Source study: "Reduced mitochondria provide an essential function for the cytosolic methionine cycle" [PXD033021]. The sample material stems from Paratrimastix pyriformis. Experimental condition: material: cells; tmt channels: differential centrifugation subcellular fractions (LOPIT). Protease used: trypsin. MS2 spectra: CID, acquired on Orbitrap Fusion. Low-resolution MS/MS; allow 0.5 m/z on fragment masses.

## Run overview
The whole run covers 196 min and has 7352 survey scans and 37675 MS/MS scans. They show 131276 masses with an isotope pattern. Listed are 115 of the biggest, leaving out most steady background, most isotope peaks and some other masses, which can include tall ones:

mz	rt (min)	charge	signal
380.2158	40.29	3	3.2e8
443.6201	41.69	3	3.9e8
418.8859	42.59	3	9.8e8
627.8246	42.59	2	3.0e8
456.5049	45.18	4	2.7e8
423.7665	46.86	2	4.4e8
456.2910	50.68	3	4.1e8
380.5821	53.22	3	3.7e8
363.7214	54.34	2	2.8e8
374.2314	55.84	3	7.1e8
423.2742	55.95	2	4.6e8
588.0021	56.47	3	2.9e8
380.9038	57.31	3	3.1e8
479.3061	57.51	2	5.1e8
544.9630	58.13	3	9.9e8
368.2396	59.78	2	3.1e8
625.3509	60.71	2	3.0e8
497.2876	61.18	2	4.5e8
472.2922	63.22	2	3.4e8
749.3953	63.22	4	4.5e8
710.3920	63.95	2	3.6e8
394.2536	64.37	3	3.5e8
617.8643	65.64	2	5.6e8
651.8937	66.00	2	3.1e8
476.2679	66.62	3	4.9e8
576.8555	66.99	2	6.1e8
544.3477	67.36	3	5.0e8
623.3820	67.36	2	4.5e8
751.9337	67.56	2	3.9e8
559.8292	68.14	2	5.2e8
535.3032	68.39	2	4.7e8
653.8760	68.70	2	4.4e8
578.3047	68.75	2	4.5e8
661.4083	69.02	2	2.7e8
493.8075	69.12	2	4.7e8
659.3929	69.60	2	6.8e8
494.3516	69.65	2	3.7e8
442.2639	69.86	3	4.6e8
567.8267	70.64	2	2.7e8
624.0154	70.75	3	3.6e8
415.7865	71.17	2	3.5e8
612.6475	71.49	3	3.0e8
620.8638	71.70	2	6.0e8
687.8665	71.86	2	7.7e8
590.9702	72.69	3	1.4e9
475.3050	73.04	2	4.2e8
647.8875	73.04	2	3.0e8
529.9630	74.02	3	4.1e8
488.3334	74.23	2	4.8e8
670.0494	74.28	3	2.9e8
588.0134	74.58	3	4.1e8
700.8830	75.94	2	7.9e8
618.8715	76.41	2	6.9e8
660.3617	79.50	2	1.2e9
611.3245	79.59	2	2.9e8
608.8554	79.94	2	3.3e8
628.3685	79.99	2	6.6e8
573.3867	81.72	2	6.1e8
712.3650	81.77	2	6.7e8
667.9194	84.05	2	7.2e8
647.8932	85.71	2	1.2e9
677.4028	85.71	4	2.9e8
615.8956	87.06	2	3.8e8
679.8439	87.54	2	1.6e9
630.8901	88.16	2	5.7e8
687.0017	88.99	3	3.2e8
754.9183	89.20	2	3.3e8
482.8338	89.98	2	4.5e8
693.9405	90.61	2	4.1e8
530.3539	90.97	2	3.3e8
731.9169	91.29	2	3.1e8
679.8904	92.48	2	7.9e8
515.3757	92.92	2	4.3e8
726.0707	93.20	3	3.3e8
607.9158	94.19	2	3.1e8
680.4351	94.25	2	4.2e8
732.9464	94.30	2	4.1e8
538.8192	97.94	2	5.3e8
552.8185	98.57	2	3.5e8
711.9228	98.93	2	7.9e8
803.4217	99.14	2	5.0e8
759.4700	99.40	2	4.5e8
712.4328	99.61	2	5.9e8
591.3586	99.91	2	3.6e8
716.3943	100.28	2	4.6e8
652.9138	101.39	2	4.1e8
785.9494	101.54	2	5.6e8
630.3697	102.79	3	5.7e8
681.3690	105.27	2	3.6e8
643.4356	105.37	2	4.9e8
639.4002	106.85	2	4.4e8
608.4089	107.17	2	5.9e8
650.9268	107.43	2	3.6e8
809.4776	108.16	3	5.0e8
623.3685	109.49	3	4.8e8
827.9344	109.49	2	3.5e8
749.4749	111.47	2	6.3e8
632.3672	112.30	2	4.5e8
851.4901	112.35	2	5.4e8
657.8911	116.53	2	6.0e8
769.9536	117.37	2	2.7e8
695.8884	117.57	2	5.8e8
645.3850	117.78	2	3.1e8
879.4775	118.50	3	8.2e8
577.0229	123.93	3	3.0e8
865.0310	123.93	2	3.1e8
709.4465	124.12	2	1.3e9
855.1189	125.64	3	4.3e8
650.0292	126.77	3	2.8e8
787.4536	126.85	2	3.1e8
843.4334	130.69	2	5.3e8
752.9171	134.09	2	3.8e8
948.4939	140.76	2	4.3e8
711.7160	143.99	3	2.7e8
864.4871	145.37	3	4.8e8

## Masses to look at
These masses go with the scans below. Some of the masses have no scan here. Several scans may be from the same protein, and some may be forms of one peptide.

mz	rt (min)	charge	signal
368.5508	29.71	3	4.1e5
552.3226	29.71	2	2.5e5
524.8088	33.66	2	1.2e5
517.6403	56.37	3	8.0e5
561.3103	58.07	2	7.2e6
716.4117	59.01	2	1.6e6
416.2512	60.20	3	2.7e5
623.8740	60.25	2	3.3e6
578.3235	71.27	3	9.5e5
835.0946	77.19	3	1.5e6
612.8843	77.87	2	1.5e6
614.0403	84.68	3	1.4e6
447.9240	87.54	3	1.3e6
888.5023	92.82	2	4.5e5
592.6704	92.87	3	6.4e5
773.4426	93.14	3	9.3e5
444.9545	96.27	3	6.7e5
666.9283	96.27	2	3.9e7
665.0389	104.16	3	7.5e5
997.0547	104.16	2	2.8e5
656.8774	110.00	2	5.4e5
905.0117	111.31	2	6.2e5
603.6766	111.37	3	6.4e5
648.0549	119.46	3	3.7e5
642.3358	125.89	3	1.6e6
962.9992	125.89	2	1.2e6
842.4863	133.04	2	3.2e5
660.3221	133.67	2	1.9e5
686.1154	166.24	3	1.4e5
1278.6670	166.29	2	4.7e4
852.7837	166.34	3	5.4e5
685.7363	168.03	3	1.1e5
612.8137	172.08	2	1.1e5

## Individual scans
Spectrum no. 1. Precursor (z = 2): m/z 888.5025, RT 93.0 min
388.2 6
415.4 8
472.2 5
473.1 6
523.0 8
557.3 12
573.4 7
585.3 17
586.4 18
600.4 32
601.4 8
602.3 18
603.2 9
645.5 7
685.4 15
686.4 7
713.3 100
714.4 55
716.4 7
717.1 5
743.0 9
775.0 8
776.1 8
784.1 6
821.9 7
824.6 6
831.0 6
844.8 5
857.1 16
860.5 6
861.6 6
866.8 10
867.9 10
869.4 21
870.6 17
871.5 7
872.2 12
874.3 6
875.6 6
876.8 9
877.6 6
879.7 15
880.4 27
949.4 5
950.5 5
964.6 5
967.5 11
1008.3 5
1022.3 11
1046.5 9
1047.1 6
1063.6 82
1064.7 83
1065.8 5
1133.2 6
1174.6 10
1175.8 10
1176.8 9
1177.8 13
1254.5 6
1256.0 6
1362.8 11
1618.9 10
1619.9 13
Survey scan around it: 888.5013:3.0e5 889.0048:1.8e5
Interpreted peaks:
m/z 415.4: b2
m/z 472.2: b3
m/z 557.3: a4
m/z 585.3: b4
m/z 600.4: y6
m/z 601.4: y6 13C
m/z 685.4: a5
m/z 713.3: b5
m/z 714.4: b5 13C
m/z 869.4: y9
m/z 879.7: prec-H2O++
m/z 949.4: y10-NH3
m/z 964.6: b8
m/z 1046.5: y11-NH3
m/z 1063.6: y11
m/z 1174.6: y12-NH3
Proposed peptide: (+229.16)-GQGLQPPGPDVVGVAR (prob. 0.90)
From: Protein kinase domain-containing protein (PAPYR_11843, A0ABQ8U8F6)

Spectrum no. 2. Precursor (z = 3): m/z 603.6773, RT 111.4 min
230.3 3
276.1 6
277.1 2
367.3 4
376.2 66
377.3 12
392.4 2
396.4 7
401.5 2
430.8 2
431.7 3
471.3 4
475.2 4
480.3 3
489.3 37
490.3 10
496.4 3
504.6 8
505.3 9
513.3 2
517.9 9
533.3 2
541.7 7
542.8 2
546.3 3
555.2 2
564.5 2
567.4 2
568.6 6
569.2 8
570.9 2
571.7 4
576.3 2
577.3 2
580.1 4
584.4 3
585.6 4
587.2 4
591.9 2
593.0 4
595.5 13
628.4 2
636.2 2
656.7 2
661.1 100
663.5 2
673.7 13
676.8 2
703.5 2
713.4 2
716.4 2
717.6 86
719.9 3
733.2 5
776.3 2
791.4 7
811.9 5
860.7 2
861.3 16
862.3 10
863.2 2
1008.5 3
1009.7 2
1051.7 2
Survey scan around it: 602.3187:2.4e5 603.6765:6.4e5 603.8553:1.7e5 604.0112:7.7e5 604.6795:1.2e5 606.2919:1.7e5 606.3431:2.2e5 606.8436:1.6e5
Interpreted peaks:
m/z 376.2: y1
m/z 377.3: y1 13C
m/z 471.3: y2-H2O
m/z 489.3: y2
m/z 490.3: y2 13C
m/z 584.4: y3-H2O
m/z 595.5: b9-H2O++
m/z 661.1: b10++
m/z 673.7: y4
m/z 717.6: b11++
m/z 733.2: b5
m/z 861.3: b6
m/z 862.3: b6 13C
m/z 1008.5: b7
Proposed peptide: (+229.16)-STDEAQFQALLK(+229.16) (prob. 0.95)
From: Exocyst complex component Sec3 PIP2-binding N-terminal domain-containing protein (PAPYR_2571, A0ABQ8US07)

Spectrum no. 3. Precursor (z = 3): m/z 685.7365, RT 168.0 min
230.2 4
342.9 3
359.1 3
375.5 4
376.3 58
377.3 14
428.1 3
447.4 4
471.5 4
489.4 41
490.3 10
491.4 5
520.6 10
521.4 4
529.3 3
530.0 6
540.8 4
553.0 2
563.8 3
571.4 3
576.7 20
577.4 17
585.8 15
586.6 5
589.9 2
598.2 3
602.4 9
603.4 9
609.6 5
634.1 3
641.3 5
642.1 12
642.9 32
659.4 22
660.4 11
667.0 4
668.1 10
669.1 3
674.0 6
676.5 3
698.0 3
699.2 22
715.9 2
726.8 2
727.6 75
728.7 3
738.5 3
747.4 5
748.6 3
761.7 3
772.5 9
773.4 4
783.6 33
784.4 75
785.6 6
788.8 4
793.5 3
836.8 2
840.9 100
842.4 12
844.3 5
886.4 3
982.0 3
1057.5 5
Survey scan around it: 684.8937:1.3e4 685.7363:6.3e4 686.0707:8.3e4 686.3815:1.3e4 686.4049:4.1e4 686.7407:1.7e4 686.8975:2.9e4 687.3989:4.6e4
Interpreted peaks:
m/z 359.1: b1
m/z 376.3: y1
m/z 377.3: y1 13C
m/z 489.4: y2
m/z 490.3: y2 13C
m/z 529.3: b8++
m/z 576.7: b9-H2O++ or y9-H2O++
m/z 585.8: y9++ or b9++
m/z 602.4: y3
m/z 642.1: b10++
m/z 659.4: y4
m/z 660.4: y4 13C
m/z 699.2: b11++
m/z 727.6: b12++
m/z 772.5: y5
m/z 773.4: y5 13C
m/z 783.6: b13++
m/z 840.9: b14++
m/z 1057.5: b8
Proposed peptide: (+229.16)-EC(+57.02)PDGPATILLGLLK(+229.16) (prob. 0.99)
From: Heatr6 protein (PAPYR_3026, A0ABQ8UNM1)

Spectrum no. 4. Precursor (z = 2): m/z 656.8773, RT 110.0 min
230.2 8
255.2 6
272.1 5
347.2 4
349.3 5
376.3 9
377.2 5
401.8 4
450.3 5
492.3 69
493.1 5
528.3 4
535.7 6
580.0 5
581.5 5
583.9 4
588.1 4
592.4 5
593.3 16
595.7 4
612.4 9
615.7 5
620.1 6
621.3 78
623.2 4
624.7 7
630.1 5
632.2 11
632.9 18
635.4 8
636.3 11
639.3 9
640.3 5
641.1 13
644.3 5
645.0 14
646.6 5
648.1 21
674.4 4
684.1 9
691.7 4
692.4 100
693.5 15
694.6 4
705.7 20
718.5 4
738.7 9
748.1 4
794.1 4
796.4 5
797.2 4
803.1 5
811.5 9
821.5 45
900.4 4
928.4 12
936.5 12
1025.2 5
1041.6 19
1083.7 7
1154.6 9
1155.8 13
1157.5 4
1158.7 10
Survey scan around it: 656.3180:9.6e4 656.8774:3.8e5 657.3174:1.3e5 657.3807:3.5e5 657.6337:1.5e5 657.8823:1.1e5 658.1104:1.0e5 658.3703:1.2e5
Interpreted peaks:
m/z 255.2: y2-NH3
m/z 272.1: y2
m/z 349.3: a1
m/z 377.2: b1
m/z 492.3: b2
m/z 493.1: b2 13C
m/z 593.3: a3
m/z 621.3: b3
m/z 648.1: prec-H2O++
m/z 674.4: y6-H2O
m/z 692.4: y6
m/z 693.5: y6 13C
m/z 718.5: b4
m/z 821.5: y7
m/z 928.4: b6
m/z 936.5: y8
m/z 1041.6: b7
Proposed peptide: (+229.16)-FDEPPLLPR (prob. 0.99)
From: Serine-threonine/tyrosine-protein kinase catalytic domain-containing protein (PAPYR_6457, A0ABQ8UF69)

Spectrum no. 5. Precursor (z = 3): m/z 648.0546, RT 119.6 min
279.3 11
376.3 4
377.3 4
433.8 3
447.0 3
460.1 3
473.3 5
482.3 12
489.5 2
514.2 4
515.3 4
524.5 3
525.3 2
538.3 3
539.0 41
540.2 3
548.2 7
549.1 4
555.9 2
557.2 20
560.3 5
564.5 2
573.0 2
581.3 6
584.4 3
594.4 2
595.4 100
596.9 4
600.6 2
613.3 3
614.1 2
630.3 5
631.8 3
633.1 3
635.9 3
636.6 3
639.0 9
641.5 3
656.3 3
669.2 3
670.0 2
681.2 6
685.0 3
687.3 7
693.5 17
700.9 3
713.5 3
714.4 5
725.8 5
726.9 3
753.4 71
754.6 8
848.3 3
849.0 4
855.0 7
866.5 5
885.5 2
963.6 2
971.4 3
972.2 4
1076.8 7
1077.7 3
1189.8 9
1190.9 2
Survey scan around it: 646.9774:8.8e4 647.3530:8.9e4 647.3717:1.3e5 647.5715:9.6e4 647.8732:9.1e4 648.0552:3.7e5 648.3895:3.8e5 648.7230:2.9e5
Interpreted peaks:
m/z 279.3: y5++
m/z 433.8: y8++
m/z 460.1: y4
m/z 482.3: b6++
m/z 539.0: b7++
m/z 557.2: y5
m/z 595.4: b8++
m/z 613.3: b3-NH3
m/z 630.3: b3
m/z 656.3: y6
m/z 693.5: b10++
m/z 753.4: y7
m/z 866.5: y8
m/z 963.6: b6
m/z 1076.8: b7
m/z 1077.7: b7 13C
m/z 1189.8: b8
m/z 1190.9: b8 13C
Proposed peptide: (+229.16)-RPFYVALLPVPPTSR (prob. 0.99)
From: Protein kinase domain-containing protein (PAPYR_11843, A0ABQ8U8F6)

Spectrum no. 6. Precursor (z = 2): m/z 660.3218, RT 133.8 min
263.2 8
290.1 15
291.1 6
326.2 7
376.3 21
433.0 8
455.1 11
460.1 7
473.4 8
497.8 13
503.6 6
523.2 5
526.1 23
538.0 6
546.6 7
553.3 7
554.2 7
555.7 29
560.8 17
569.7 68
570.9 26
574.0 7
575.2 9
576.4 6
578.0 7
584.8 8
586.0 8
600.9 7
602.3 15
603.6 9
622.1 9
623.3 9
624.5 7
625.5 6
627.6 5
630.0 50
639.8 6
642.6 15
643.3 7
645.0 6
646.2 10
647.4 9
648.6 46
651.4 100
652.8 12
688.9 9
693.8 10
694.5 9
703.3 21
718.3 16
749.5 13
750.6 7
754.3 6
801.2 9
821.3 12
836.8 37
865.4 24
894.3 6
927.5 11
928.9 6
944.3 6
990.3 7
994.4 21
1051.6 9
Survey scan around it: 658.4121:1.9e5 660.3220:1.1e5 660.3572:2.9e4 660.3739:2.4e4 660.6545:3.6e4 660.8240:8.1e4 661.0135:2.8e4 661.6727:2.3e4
Interpreted peaks:
m/z 326.2: y3
m/z 455.1: y4
m/z 602.3: y5
m/z 651.4: prec-H2O++
m/z 718.3: b4
m/z 865.4: b5
m/z 927.5: y8
m/z 994.4: b6
m/z 1051.6: b7
Proposed peptide: (+229.16)-YDPLFEGSY (prob. 0.99)
From: Regulator of MON1-CCZ1 complex N-terminal domain-containing protein (PAPYR_3464, A0ABQ8UPP9)

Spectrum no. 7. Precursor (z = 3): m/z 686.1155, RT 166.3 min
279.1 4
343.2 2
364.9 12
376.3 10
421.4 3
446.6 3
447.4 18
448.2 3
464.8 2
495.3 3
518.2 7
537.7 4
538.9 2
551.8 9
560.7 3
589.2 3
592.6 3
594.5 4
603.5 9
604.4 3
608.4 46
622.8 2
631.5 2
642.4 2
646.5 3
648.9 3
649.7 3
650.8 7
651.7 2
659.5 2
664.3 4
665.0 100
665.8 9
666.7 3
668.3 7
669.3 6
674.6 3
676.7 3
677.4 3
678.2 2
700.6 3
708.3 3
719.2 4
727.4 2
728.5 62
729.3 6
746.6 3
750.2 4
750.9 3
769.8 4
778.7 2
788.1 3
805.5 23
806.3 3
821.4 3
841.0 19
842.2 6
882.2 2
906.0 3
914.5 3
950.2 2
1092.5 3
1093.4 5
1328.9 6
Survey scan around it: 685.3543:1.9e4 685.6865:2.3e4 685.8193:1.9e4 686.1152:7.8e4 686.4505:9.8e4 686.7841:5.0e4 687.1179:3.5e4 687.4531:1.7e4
Interpreted peaks:
m/z 364.9: y5++
m/z 376.3: y1
m/z 421.4: y6++
m/z 447.4: y2
m/z 448.2: y2 13C
m/z 495.3: b7++
m/z 551.8: b8++
m/z 608.4: b9++
m/z 631.5: y4
m/z 665.0: b10++
m/z 728.5: y5
m/z 729.3: y5 13C
m/z 805.5: b13++
m/z 841.0: b14++
m/z 1328.9: b10
Proposed peptide: (+229.16)-LHAPLLDLLLPLAAK(+229.16) (prob. 0.99)
From: Heatr6 protein (PAPYR_3026, A0ABQ8UNM1)

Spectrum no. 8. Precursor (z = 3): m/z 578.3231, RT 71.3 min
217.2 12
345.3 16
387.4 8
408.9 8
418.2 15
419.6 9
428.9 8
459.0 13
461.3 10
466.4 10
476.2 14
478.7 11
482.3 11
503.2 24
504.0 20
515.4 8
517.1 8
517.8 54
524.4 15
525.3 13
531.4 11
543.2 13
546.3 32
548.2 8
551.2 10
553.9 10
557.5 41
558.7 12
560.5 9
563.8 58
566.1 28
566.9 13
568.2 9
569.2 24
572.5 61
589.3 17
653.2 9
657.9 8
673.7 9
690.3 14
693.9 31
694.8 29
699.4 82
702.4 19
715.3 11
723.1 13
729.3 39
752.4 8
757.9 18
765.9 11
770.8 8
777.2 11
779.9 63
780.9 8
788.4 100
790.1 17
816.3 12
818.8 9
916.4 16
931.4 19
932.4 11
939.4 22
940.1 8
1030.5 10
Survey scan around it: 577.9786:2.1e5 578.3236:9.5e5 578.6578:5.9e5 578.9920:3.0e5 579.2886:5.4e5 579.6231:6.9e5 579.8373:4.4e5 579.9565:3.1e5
Interpreted peaks:
m/z 345.3: b1
m/z 418.2: y4
m/z 476.2: b2
m/z 478.7: y9++
m/z 517.8: b7++
m/z 531.4: y5
m/z 557.5: b8-H2O++
m/z 572.5: prec-H2O+++
m/z 589.3: b3
m/z 690.3: b4
m/z 693.9: b11++
m/z 699.4: y7
m/z 729.3: b12++
m/z 777.2: b5
m/z 779.9: b13++
Proposed peptide: (+229.16)-DMITSTRPALAATR (prob. 0.99)
From: Protein kinase domain-containing protein (PAPYR_11843, A0ABQ8U8F6)

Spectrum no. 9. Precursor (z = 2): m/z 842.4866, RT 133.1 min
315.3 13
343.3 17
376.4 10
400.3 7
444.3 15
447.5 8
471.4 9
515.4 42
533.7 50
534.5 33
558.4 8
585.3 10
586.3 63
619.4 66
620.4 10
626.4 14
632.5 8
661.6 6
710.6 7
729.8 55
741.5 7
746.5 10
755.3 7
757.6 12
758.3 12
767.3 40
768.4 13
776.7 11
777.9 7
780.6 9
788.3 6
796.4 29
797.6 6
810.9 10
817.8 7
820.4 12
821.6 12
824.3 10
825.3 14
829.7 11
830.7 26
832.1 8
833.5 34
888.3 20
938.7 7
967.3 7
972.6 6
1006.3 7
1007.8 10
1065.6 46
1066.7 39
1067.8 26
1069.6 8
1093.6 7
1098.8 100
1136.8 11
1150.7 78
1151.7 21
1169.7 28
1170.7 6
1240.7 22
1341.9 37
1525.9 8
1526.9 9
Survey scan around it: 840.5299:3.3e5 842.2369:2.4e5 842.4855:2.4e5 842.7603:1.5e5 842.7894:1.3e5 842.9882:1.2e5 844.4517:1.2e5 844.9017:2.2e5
Interpreted peaks:
m/z 315.3: a1
m/z 343.3: b1
m/z 444.3: b2
m/z 515.4: b3
m/z 558.4: a4
m/z 585.3: y11++
m/z 586.3: b4
m/z 619.4: y5
m/z 620.4: y5 13C
m/z 796.4: b6
m/z 797.6: b6 13C
m/z 833.5: prec-H2O++
m/z 1065.6: b9
m/z 1066.7: b9 13C
m/z 1098.8: y10
m/z 1169.7: y11
m/z 1170.7: y11 13C
m/z 1240.7: y12
m/z 1341.9: y13
Proposed peptide: (+229.16)-LTAAPLPGDLFSPR (prob. 0.90)
From: Regulator of MON1-CCZ1 complex N-terminal domain-containing protein (PAPYR_3464, A0ABQ8UPP9)

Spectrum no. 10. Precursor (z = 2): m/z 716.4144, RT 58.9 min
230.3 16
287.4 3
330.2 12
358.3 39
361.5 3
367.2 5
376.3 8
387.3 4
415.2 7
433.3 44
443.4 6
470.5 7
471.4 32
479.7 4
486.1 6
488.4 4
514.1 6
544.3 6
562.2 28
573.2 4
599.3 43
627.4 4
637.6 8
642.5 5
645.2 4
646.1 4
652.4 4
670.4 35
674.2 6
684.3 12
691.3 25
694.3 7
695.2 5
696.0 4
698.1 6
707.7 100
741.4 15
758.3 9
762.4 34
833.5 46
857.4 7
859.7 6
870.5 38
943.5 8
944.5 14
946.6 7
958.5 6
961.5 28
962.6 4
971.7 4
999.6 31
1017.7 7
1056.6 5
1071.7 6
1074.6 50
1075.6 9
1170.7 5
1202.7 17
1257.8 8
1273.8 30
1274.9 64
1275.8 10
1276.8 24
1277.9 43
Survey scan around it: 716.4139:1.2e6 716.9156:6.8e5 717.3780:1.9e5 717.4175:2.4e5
Interpreted peaks:
m/z 330.2: a1
m/z 358.3: b1
m/z 376.3: y1
m/z 415.2: y2-H2O
m/z 433.3: y2
m/z 443.4: a2
m/z 471.4: b2
m/z 544.3: y3-H2O
m/z 562.2: y3
m/z 599.3: b3
m/z 642.5: a4
m/z 652.4: b4-H2O
m/z 670.4: b4
m/z 691.3: y4
m/z 707.7: prec-H2O++
m/z 741.4: b5
m/z 762.4: y5
m/z 833.5: y6
m/z 870.5: b6
m/z 943.5: y7-H2O
m/z 944.5: y7-NH3
m/z 961.5: y7
m/z 962.6: y7 13C
m/z 999.6: b7
m/z 1074.6: y8
m/z 1075.6: y8 13C
Proposed peptide: (+229.16)-QLQAAEEGK(+229.16) (prob. 0.99)
From: Uncharacterized protein (PAPYR_1820, A0ABQ8US93)

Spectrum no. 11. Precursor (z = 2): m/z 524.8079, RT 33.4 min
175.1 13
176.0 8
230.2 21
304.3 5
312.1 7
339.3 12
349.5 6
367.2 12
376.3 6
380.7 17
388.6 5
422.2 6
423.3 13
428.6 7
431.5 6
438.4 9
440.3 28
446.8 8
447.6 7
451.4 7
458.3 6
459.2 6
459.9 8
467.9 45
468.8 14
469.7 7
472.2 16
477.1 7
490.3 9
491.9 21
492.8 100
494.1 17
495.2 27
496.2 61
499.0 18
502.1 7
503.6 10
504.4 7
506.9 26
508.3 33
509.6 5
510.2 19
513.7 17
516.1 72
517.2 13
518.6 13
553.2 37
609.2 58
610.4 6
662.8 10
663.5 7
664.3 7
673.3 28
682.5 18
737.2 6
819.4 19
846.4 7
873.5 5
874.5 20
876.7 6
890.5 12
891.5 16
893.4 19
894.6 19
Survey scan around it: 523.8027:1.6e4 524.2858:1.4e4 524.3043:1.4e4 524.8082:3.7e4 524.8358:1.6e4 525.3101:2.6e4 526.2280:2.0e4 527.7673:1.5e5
Interpreted peaks:
m/z 175.1: y1
m/z 339.3: a1
m/z 367.2: b1
m/z 422.2: y4-H2O
m/z 440.3: y4
m/z 496.2: b2
m/z 516.1: prec-H2O++
m/z 553.2: y5
m/z 609.2: b3
m/z 610.4: b3 13C
m/z 664.3: y6-H2O
m/z 682.5: y6
m/z 874.5: b6
Proposed peptide: (+229.16)-HELPPAR (prob. 0.50); alternatively none of these (prob. 0.50)
From: Regulator of MON1-CCZ1 complex N-terminal domain-containing protein (PAPYR_3464, A0ABQ8UPP9), if the peptide is right

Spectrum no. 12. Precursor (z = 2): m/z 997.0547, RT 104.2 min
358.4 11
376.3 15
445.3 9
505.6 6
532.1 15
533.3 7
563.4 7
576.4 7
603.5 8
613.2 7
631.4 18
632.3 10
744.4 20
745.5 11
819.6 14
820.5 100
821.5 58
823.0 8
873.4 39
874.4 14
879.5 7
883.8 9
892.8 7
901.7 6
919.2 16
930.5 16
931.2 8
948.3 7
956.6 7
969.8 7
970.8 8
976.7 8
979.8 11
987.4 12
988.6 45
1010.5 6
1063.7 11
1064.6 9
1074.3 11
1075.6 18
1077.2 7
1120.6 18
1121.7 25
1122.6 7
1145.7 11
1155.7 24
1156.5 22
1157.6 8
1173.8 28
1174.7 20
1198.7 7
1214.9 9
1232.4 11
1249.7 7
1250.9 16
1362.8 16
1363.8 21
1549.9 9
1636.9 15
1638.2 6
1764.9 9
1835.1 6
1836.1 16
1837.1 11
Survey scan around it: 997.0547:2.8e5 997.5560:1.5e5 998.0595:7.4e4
Interpreted peaks:
m/z 358.4: b1 or y1-H2O
m/z 376.3: y1
m/z 445.3: b2
m/z 532.1: b3
m/z 533.3: b3 13C
m/z 576.4: y3
m/z 603.5: a4
m/z 613.2: b4-H2O
m/z 631.4: b4
m/z 744.4: b5
m/z 745.5: b5 13C
m/z 820.5: y5
m/z 821.5: y5 13C
m/z 873.4: b6
m/z 874.4: b6 13C
m/z 930.5: b7
m/z 987.4: b8
m/z 1063.7: y8
m/z 1064.6: y8 13C
m/z 1074.3: b9
m/z 1120.6: y9
m/z 1155.7: b10-H2O
m/z 1156.5: b10-H2O 13C
m/z 1173.8: b10
m/z 1174.7: b10 13C
m/z 1249.7: y10
m/z 1362.8: y11
Proposed peptide: (+229.16)-QSSVLEGGSVPFAEK(+229.16) (prob. 0.99)
From: Uncharacterized protein (PAPYR_1820, A0ABQ8US93)

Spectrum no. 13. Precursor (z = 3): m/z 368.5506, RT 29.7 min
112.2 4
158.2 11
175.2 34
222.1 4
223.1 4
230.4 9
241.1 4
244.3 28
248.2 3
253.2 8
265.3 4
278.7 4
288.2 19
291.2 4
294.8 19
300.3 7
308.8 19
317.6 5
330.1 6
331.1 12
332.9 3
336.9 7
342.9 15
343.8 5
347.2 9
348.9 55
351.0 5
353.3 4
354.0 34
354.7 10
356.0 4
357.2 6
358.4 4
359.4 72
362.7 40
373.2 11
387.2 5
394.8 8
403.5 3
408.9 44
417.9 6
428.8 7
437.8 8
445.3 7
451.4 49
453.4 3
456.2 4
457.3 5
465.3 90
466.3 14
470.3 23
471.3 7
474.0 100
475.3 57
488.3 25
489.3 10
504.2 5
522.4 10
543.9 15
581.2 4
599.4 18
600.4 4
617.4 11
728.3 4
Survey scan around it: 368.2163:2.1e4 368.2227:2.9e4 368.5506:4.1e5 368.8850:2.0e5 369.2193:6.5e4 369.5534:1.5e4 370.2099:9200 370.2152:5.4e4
Interpreted peaks:
m/z 158.2: y1-NH3
m/z 175.2: y1
m/z 244.3: b2++
m/z 288.2: y2
m/z 308.8: b3++
m/z 331.1: b1
m/z 359.4: y3
m/z 362.7: prec-H2O+++
m/z 373.2: b4++
m/z 408.9: b5++
m/z 465.3: b6++
m/z 470.3: y4-H2O or b2-NH3
m/z 488.3: y4
m/z 489.3: y4 13C
m/z 599.4: b3-NH3 or y5-H2O
m/z 617.4: y5
Proposed peptide: (+229.16)-TREEALR (prob. 0.99)
From: Regulator of MON1-CCZ1 complex N-terminal domain-containing protein (PAPYR_3464, A0ABQ8UPP9)

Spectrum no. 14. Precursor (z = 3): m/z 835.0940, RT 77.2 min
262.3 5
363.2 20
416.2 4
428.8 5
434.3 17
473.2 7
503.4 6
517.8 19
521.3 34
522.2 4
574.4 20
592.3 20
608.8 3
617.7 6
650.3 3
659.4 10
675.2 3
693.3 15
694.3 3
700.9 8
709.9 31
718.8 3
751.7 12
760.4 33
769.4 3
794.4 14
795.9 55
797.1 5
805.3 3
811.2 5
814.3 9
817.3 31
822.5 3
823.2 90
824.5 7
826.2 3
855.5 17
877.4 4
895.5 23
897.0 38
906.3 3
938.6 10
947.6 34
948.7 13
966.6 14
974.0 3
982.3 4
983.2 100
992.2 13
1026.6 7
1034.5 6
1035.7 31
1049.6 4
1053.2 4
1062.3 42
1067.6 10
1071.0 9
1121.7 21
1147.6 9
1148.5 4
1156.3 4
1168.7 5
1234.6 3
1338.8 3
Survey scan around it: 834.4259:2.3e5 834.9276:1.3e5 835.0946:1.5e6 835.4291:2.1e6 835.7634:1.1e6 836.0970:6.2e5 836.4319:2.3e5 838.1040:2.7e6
Interpreted peaks:
m/z 262.3: y2
m/z 363.2: y3
m/z 416.2: y4-H2O
m/z 434.3: y4
m/z 517.8: b10++
m/z 521.3: y5
m/z 522.2: y5 13C
m/z 574.4: y6-H2O or b11++
m/z 592.3: y6
m/z 659.4: b13-H2O++
m/z 693.3: y7
m/z 694.3: y7 13C
m/z 709.9: b14-H2O++
m/z 718.8: b14++
m/z 760.4: b15-H2O++
m/z 769.4: b15++
m/z 794.4: y8
m/z 795.9: b16-H2O++
m/z 855.5: b17++
m/z 895.5: y9
m/z 897.0: b18-H2O++
m/z 947.6: b19-H2O++
m/z 966.6: y10
m/z 983.2: b20-H2O++
m/z 992.2: b20++
m/z 1026.6: b21-H2O++
m/z 1034.5: b10
m/z 1035.7: b21++
m/z 1062.3: b22-H2O++
m/z 1067.6: y11
m/z 1071.0: b22++
m/z 1121.7: b23++
m/z 1147.6: b11
m/z 1148.5: b11 13C
m/z 1168.7: y12
m/z 1234.6: b12
m/z 1338.8: y14-H2O
Proposed peptide: (+229.16)-SASSAATSAALSTTTATTTASATSR (prob. 0.99)
From: Regulator of MON1-CCZ1 complex N-terminal domain-containing protein (PAPYR_3464, A0ABQ8UPP9)

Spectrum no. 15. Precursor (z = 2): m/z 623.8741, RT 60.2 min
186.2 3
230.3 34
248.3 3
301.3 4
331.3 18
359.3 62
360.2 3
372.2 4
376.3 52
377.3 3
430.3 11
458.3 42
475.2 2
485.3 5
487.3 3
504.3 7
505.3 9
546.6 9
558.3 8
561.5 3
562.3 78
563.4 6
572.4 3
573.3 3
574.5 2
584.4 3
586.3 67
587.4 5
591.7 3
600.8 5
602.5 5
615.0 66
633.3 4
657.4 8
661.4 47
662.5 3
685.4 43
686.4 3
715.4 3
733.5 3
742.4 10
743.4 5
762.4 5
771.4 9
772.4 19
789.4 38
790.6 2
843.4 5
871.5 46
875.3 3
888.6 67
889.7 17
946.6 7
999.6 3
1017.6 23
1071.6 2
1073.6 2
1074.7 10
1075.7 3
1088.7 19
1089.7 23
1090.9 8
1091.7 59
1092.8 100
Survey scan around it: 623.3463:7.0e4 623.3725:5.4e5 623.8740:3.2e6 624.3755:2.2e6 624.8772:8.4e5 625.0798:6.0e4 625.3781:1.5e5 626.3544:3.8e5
Interpreted peaks:
m/z 331.3: a1
m/z 359.3: b1
m/z 360.2: b1 13C
m/z 376.3: y1
m/z 377.3: y1 13C
m/z 430.3: a2
m/z 458.3: b2
m/z 487.3: y2-H2O
m/z 505.3: y2
m/z 558.3: a3
m/z 562.3: y3
m/z 563.4: y3 13C
m/z 586.3: b3
m/z 587.4: b3 13C
m/z 615.0: prec-H2O++
m/z 657.4: a4
m/z 661.4: y4
m/z 662.5: y4 13C
m/z 685.4: b4
m/z 686.4: b4 13C
m/z 742.4: b5
m/z 743.4: b5 13C
m/z 771.4: y5-H2O
m/z 772.4: y5-NH3
m/z 789.4: y5
m/z 790.6: y5 13C
m/z 871.5: b6
m/z 888.6: y6
m/z 889.7: y6 13C
Proposed peptide: (+229.16)-EVQVGEK(+229.16) (prob. 0.90); alternatively (+229.16)-AAIEAADK(+229.16) (prob. 0.10)
More than one peptide fits the precursor and some of the fragments.

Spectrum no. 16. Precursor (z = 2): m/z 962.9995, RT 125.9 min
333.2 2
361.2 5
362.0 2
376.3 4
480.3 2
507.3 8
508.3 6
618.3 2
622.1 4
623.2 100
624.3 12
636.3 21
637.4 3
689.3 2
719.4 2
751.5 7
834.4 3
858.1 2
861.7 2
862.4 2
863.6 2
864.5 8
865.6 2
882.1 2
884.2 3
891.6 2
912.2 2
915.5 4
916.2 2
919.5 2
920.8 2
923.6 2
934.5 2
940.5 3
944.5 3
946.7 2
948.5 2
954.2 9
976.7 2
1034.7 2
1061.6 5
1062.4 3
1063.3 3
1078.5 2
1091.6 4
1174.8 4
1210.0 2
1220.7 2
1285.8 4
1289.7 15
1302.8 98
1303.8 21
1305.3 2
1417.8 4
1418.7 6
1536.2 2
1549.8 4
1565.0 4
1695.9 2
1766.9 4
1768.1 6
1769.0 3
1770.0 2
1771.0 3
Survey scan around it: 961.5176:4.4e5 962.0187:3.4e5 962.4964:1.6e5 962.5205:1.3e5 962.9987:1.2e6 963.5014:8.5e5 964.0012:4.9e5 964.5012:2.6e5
Interpreted peaks:
m/z 333.2: a1
m/z 361.2: b1
m/z 376.3: y1
m/z 480.3: a2
m/z 507.3: y2
m/z 618.3: y3-H2O
m/z 623.2: b3
m/z 624.3: b3 13C
m/z 636.3: y3
m/z 637.4: y3 13C
m/z 751.5: y4
m/z 834.4: b5
m/z 863.6: a6
m/z 864.5: y5
m/z 865.6: y5 13C
m/z 891.6: b6
m/z 944.5: b7-H2O
m/z 954.2: prec-H2O++
m/z 1034.7: y7
m/z 1061.6: b8
m/z 1091.6: y8
m/z 1174.8: b9
m/z 1285.8: y10-NH3
m/z 1289.7: b10
m/z 1302.8: y10
m/z 1303.8: y10 13C
m/z 1417.8: y11
m/z 1418.7: b11
m/z 1549.8: b12
m/z 1565.0: y12
Proposed peptide: (+229.16)-MFDPNGAVLDEMK(+229.16) (prob. 0.99)
From: Tyrosine specific protein phosphatases domain-containing protein (PAPYR_2723, A0ABQ8UP00)

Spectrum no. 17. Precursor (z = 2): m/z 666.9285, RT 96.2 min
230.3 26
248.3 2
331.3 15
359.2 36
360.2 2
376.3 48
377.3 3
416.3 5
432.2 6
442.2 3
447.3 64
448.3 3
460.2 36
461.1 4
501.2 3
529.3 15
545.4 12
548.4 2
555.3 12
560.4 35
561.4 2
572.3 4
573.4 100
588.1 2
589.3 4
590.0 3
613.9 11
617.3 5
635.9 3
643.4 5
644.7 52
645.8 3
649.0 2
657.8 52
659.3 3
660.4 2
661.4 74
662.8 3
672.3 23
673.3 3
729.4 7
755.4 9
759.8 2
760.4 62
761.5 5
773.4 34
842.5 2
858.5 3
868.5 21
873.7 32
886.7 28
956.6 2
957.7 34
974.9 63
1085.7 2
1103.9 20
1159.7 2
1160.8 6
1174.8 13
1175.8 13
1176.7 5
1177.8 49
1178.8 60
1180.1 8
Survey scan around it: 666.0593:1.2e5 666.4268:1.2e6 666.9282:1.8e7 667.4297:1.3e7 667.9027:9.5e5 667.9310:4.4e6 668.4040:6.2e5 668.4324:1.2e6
Interpreted peaks:
m/z 331.3: a1 or y4++
m/z 359.2: b1
m/z 360.2: b1 13C
m/z 376.3: y1
m/z 377.3: y1 13C
m/z 432.2: a2
m/z 442.2: b2-H2O
m/z 447.3: y2
m/z 448.3: y2 13C
m/z 460.2: b2
m/z 461.1: b2 13C
m/z 545.4: a3
m/z 555.3: b3-H2O
m/z 560.4: y3
m/z 561.4: y3 13C
m/z 573.4: b3
m/z 643.4: y4-H2O
m/z 657.8: prec-H2O++
m/z 661.4: y4
m/z 672.3: b4
m/z 673.3: b4 13C
m/z 755.4: b5-H2O
m/z 760.4: y5
m/z 761.5: y5 13C
m/z 773.4: b5
m/z 858.5: a6
m/z 868.5: b6-H2O
m/z 873.7: y6
m/z 886.7: b6
m/z 956.6: y7-H2O
m/z 957.7: b7
m/z 974.9: y7
Proposed peptide: (+229.16)-ETLVTLAK(+229.16) (prob. 0.99)
From: Ribosome assembly factor mrt4 (PAPYR_3132, A0ABQ8UUV4)

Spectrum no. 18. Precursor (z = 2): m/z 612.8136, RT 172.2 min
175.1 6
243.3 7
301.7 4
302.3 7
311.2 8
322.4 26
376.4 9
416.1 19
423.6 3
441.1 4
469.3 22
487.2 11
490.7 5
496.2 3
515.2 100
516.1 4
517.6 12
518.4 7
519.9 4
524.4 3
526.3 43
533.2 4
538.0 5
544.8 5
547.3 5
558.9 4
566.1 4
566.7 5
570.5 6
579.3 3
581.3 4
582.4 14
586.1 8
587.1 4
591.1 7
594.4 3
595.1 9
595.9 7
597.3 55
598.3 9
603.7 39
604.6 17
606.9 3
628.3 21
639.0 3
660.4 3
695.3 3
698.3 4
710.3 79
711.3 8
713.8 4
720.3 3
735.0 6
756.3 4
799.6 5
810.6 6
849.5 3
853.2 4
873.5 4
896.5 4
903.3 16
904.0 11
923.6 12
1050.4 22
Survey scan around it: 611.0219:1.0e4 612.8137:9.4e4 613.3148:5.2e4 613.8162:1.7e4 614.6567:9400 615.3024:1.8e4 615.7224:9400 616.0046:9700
Interpreted peaks:
m/z 175.1: y1
m/z 322.4: y2
m/z 416.1: b3
m/z 469.3: y3
m/z 487.2: a4
m/z 515.2: b4
m/z 516.1: b4 13C
m/z 526.3: y8++
m/z 579.3: y4-H2O
m/z 597.3: y4
m/z 598.3: y4 13C
m/z 603.7: prec-H2O++
m/z 628.3: b5
m/z 710.3: y5
m/z 711.3: y5 13C
m/z 756.3: b6
m/z 903.3: b7
m/z 923.6: y7
m/z 1050.4: b8
Proposed peptide: (+42.01)-MQNVLQFFR (prob. 0.99)
From: Exocyst complex component Sec3 PIP2-binding N-terminal domain-containing protein (PAPYR_2571, A0ABQ8US07)

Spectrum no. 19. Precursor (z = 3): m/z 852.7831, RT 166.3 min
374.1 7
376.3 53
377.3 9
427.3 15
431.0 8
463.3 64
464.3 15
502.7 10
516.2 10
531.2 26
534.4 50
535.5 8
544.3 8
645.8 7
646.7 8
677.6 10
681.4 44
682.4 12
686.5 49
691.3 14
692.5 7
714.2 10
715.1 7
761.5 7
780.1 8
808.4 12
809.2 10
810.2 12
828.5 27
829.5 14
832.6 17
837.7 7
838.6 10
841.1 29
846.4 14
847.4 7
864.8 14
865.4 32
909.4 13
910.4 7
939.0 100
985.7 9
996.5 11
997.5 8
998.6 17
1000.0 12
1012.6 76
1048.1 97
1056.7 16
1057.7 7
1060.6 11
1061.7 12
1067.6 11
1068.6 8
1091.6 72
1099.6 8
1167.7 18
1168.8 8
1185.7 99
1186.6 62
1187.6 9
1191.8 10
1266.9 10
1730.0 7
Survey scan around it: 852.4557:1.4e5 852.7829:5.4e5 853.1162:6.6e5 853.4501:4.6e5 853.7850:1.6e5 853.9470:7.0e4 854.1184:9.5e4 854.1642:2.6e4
Interpreted peaks:
m/z 376.3: y1
m/z 377.3: y1 13C
m/z 463.3: y2
m/z 464.3: y2 13C
m/z 534.4: y3
m/z 535.5: y3 13C
m/z 677.6: y10-H2O++
m/z 681.4: y4
m/z 682.4: y4 13C
m/z 686.5: y10++
m/z 780.1: b12++
m/z 808.4: b13++
m/z 828.5: y5
m/z 829.5: y5 13C
m/z 846.4: b6
m/z 847.4: b6 13C
m/z 865.4: b14++
m/z 998.6: y7
m/z 1056.7: b8
m/z 1057.7: b8 13C
m/z 1167.7: b9-H2O
m/z 1168.8: b9-H2O 13C
m/z 1185.7: b9
m/z 1186.6: b9 13C
Proposed peptide: (+229.16)-IDGTDDPIEPEFGLFFASK(+229.16) (prob. 0.98)
From: Exocyst complex component Sec3 PIP2-binding N-terminal domain-containing protein (PAPYR_2571, A0ABQ8US07)

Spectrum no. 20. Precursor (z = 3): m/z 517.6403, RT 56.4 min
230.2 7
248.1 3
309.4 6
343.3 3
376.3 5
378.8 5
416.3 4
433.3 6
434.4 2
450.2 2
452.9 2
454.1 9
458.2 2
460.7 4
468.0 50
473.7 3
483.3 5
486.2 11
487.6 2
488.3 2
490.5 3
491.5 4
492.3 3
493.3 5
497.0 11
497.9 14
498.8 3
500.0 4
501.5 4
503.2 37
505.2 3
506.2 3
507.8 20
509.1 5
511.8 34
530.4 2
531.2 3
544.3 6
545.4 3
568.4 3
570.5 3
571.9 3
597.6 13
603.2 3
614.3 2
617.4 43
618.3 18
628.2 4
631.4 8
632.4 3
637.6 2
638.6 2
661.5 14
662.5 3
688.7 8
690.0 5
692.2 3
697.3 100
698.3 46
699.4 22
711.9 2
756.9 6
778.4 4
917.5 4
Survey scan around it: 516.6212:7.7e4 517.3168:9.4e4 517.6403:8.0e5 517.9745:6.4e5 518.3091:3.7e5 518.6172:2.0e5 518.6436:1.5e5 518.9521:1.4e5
Interpreted peaks:
m/z 376.3: y1
m/z 433.3: y2
m/z 434.4: y2 13C
m/z 468.0: b6++
m/z 511.8: prec-H2O+++
m/z 544.3: b3
m/z 545.4: b3 13C
m/z 568.4: y8++
m/z 617.4: y4
m/z 618.3: y4 13C
m/z 631.4: b4
m/z 632.4: b4 13C
m/z 778.4: b5
Proposed peptide: (+229.16)-SVQSFRPSGK(+229.16) (prob. 0.99)
From: Uncharacterized protein (PAPYR_1820, A0ABQ8US93)

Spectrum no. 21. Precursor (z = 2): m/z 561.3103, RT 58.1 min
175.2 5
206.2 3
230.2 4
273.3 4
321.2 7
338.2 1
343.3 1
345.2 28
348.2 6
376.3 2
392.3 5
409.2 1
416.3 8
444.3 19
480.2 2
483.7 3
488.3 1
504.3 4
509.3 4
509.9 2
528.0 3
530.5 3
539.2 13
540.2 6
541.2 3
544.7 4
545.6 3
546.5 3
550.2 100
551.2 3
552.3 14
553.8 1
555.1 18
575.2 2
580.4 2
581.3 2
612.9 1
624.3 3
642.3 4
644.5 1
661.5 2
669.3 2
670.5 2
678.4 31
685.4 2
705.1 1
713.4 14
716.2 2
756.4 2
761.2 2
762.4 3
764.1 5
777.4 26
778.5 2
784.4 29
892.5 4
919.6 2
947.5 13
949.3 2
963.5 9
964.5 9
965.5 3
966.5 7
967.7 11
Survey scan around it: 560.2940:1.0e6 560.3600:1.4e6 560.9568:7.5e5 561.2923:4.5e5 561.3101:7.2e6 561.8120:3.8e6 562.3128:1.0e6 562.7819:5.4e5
Interpreted peaks:
m/z 175.2: y1
m/z 321.2: y2-NH3
m/z 338.2: y2
m/z 345.2: b1
m/z 392.3: y3-NH3
m/z 409.2: y3
m/z 416.3: a2
m/z 444.3: b2
m/z 480.2: y4
m/z 552.3: prec-H2O++
m/z 581.3: y5
m/z 624.3: b4-H2O
m/z 642.3: b4
m/z 678.4: y6
m/z 713.4: b5
m/z 756.4: a6
m/z 777.4: y7
m/z 778.5: y7 13C
m/z 784.4: b6
m/z 947.5: b7
Proposed peptide: (+229.16)-DVPTAAYR (prob. 0.99)
From: Regulator of MON1-CCZ1 complex N-terminal domain-containing protein (PAPYR_3464, A0ABQ8UPP9)

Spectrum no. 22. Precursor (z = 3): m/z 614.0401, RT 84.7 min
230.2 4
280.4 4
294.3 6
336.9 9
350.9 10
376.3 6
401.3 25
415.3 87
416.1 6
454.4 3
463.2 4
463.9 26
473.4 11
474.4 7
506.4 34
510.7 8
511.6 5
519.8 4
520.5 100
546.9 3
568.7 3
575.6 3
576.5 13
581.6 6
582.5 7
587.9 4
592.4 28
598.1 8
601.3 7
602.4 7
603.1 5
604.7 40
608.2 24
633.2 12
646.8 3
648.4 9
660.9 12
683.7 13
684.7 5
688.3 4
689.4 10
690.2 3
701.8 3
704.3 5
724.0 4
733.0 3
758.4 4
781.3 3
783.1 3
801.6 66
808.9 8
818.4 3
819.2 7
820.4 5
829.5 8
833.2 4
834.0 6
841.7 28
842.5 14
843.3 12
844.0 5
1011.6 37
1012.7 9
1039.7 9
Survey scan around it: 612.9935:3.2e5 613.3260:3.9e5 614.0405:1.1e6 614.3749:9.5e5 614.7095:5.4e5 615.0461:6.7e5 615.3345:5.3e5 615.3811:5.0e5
Interpreted peaks:
m/z 350.9: b2++
m/z 376.3: y3
m/z 401.3: y8++
m/z 415.3: b3++
m/z 463.2: y4
m/z 463.9: b4++
m/z 506.4: y10++
m/z 520.5: b5++ or y5
m/z 604.7: b7++
m/z 608.2: prec-H2O+++
m/z 633.2: y6
m/z 660.9: b8++
m/z 689.4: b9++
m/z 704.3: y7
m/z 733.0: b10++
m/z 801.6: a3 or y8
m/z 829.5: b3
m/z 1011.6: y10
m/z 1012.7: y10 13C
m/z 1039.7: b5
Proposed peptide: (+229.16)-K(+229.16)LEPLPALGSSNR (prob. 0.99)
From: Protein kinase domain-containing protein (PAPYR_11843, A0ABQ8U8F6)

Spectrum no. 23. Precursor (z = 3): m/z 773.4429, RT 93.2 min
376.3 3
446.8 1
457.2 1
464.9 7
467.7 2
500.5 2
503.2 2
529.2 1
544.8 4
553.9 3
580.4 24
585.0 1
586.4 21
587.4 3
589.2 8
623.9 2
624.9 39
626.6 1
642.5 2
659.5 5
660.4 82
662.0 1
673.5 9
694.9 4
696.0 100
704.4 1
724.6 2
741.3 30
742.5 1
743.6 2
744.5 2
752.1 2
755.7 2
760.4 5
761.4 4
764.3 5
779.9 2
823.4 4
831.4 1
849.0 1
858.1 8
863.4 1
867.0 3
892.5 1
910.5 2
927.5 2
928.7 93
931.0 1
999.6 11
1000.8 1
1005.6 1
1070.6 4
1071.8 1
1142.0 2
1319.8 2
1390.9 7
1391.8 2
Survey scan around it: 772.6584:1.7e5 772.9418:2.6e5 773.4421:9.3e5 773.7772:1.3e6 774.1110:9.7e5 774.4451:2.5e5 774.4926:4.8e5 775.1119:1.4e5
Interpreted peaks:
m/z 376.3: y1
m/z 464.9: y7++
m/z 500.5: y8++
m/z 544.8: b10-H2O++
m/z 553.9: b10++
m/z 580.4: b11-H2O++
m/z 586.4: y3
m/z 587.4: y3 13C
m/z 589.2: b11++
m/z 624.9: b12++
m/z 660.4: b13++
m/z 673.5: y4
m/z 696.0: b14++
m/z 760.4: y5
m/z 823.4: b17++
m/z 858.1: b18-H2O++
m/z 867.0: b18++
m/z 910.5: y7-H2O
m/z 928.7: y7
m/z 999.6: y8
m/z 1000.8: y8 13C
m/z 1070.6: y9
m/z 1071.8: y9 13C
m/z 1390.9: b14
m/z 1391.8: b14 13C
Proposed peptide: (+229.16)-EPAPAPAAATAAAAPASSPLK(+229.16) (prob. 0.99)
From: Regulator of MON1-CCZ1 complex N-terminal domain-containing protein (PAPYR_3464, A0ABQ8UPP9)

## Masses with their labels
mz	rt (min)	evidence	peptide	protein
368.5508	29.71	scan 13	(+229.16)-TREEALR	Regulator of MON1-CCZ1 complex N-terminal domain-containing protein (A0ABQ8UPP9)
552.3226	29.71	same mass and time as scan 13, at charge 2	(+229.16)-TREEALR	Regulator of MON1-CCZ1 complex N-terminal domain-containing protein (A0ABQ8UPP9)
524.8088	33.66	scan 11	(+229.16)-HELPPAR (uncertain)	Regulator of MON1-CCZ1 complex N-terminal domain-containing protein (A0ABQ8UPP9), if the peptide is right
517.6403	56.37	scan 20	(+229.16)-SVQSFRPSGK(+229.16)	Uncharacterized protein (A0ABQ8US93)
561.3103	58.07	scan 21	(+229.16)-DVPTAAYR	Regulator of MON1-CCZ1 complex N-terminal domain-containing protein (A0ABQ8UPP9)
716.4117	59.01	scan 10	(+229.16)-QLQAAEEGK(+229.16)	Uncharacterized protein (A0ABQ8US93)
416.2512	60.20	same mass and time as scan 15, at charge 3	(+229.16)-EVQVGEK(+229.16)	-
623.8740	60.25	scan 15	(+229.16)-EVQVGEK(+229.16)	-
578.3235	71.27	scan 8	(+229.16)-DMITSTRPALAATR	Protein kinase domain-containing protein (A0ABQ8U8F6)
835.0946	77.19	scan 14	(+229.16)-SASSAATSAALSTTTATTTASATSR	Regulator of MON1-CCZ1 complex N-terminal domain-containing protein (A0ABQ8UPP9)
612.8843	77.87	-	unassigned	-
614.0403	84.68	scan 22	(+229.16)-K(+229.16)LEPLPALGSSNR	Protein kinase domain-containing protein (A0ABQ8U8F6)
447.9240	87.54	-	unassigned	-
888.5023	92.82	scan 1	(+229.16)-GQGLQPPGPDVVGVAR	Protein kinase domain-containing protein (A0ABQ8U8F6)
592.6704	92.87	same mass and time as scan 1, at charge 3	(+229.16)-GQGLQPPGPDVVGVAR	Protein kinase domain-containing protein (A0ABQ8U8F6)
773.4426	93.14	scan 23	(+229.16)-EPAPAPAAATAAAAPASSPLK(+229.16)	Regulator of MON1-CCZ1 complex N-terminal domain-containing protein (A0ABQ8UPP9)
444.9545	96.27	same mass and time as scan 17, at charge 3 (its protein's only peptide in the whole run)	(+229.16)-ETLVTLAK(+229.16)	Ribosome assembly factor mrt4 (A0ABQ8UUV4) (rests on one peptide)
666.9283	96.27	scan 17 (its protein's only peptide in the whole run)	(+229.16)-ETLVTLAK(+229.16)	Ribosome assembly factor mrt4 (A0ABQ8UUV4) (rests on one peptide)
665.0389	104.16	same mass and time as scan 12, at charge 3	(+229.16)-QSSVLEGGSVPFAEK(+229.16)	Uncharacterized protein (A0ABQ8US93)
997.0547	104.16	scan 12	(+229.16)-QSSVLEGGSVPFAEK(+229.16)	Uncharacterized protein (A0ABQ8US93)
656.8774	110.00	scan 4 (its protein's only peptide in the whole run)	(+229.16)-FDEPPLLPR	Serine-threonine/tyrosine-protein kinase catalytic domain-containing protein (A0ABQ8UF69) (rests on one peptide)
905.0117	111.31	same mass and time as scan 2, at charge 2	(+229.16)-STDEAQFQALLK(+229.16)	Exocyst complex component Sec3 PIP2-binding N-terminal domain-containing protein (A0ABQ8US07)
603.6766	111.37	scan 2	(+229.16)-STDEAQFQALLK(+229.16)	Exocyst complex component Sec3 PIP2-binding N-terminal domain-containing protein (A0ABQ8US07)
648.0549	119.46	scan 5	(+229.16)-RPFYVALLPVPPTSR	Protein kinase domain-containing protein (A0ABQ8U8F6)
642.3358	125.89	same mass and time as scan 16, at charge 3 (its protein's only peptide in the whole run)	(+229.16)-MFDPNGAVLDEMK(+229.16)	Tyrosine specific protein phosphatases domain-containing protein (A0ABQ8UP00) (rests on one peptide)
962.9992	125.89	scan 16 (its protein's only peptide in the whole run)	(+229.16)-MFDPNGAVLDEMK(+229.16)	Tyrosine specific protein phosphatases domain-containing protein (A0ABQ8UP00) (rests on one peptide)
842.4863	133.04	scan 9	(+229.16)-LTAAPLPGDLFSPR	Regulator of MON1-CCZ1 complex N-terminal domain-containing protein (A0ABQ8UPP9)
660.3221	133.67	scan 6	(+229.16)-YDPLFEGSY	Regulator of MON1-CCZ1 complex N-terminal domain-containing protein (A0ABQ8UPP9)
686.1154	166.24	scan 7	(+229.16)-LHAPLLDLLLPLAAK(+229.16)	Heatr6 protein (A0ABQ8UNM1)
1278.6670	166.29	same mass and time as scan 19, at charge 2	(+229.16)-IDGTDDPIEPEFGLFFASK(+229.16)	Exocyst complex component Sec3 PIP2-binding N-terminal domain-containing protein (A0ABQ8US07)
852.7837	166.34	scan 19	(+229.16)-IDGTDDPIEPEFGLFFASK(+229.16)	Exocyst complex component Sec3 PIP2-binding N-terminal domain-containing protein (A0ABQ8US07)
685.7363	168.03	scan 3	(+229.16)-EC(+57.02)PDGPATILLGLLK(+229.16)	Heatr6 protein (A0ABQ8UNM1)
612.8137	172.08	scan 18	(+42.01)-MQNVLQFFR	Exocyst complex component Sec3 PIP2-binding N-terminal domain-containing protein (A0ABQ8US07)

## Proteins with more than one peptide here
- Scans 1, 5, 8 and 22: 4 peptides of Protein kinase domain-containing protein (PAPYR_11843, A0ABQ8U8F6). These scans cover residues 110-122, 133-147, 200-213 and 295-310 of its 1037 residues.
- Scans 2, 18 and 19: 3 peptides of Exocyst complex component Sec3 PIP2-binding N-terminal domain-containing protein (PAPYR_2571, A0ABQ8US07). These scans cover residues 1-9, 74-92 and 443-454 of its 540 residues.
- Scans 3 and 7: 2 peptides of Heatr6 protein (PAPYR_3026, A0ABQ8UNM1). These scans cover residues 78-92 and 162-176 of its 1506 residues.
- Scans 6, 9, 13, 14, 21 and 23: 6 peptides of Regulator of MON1-CCZ1 complex N-terminal domain-containing protein (PAPYR_3464, A0ABQ8UPP9). These scans cover residues 448-461, 543-551, 848-872, 934-940, 1202-1209 and 1326-1346 of its 4200 residues. Scan 11 may belong here too.
- Scans 10, 12 and 20: 3 peptides of Uncharacterized protein (PAPYR_1820, A0ABQ8US93). These scans cover residues 87-96, 131-145 and 184-192 of its 234 residues.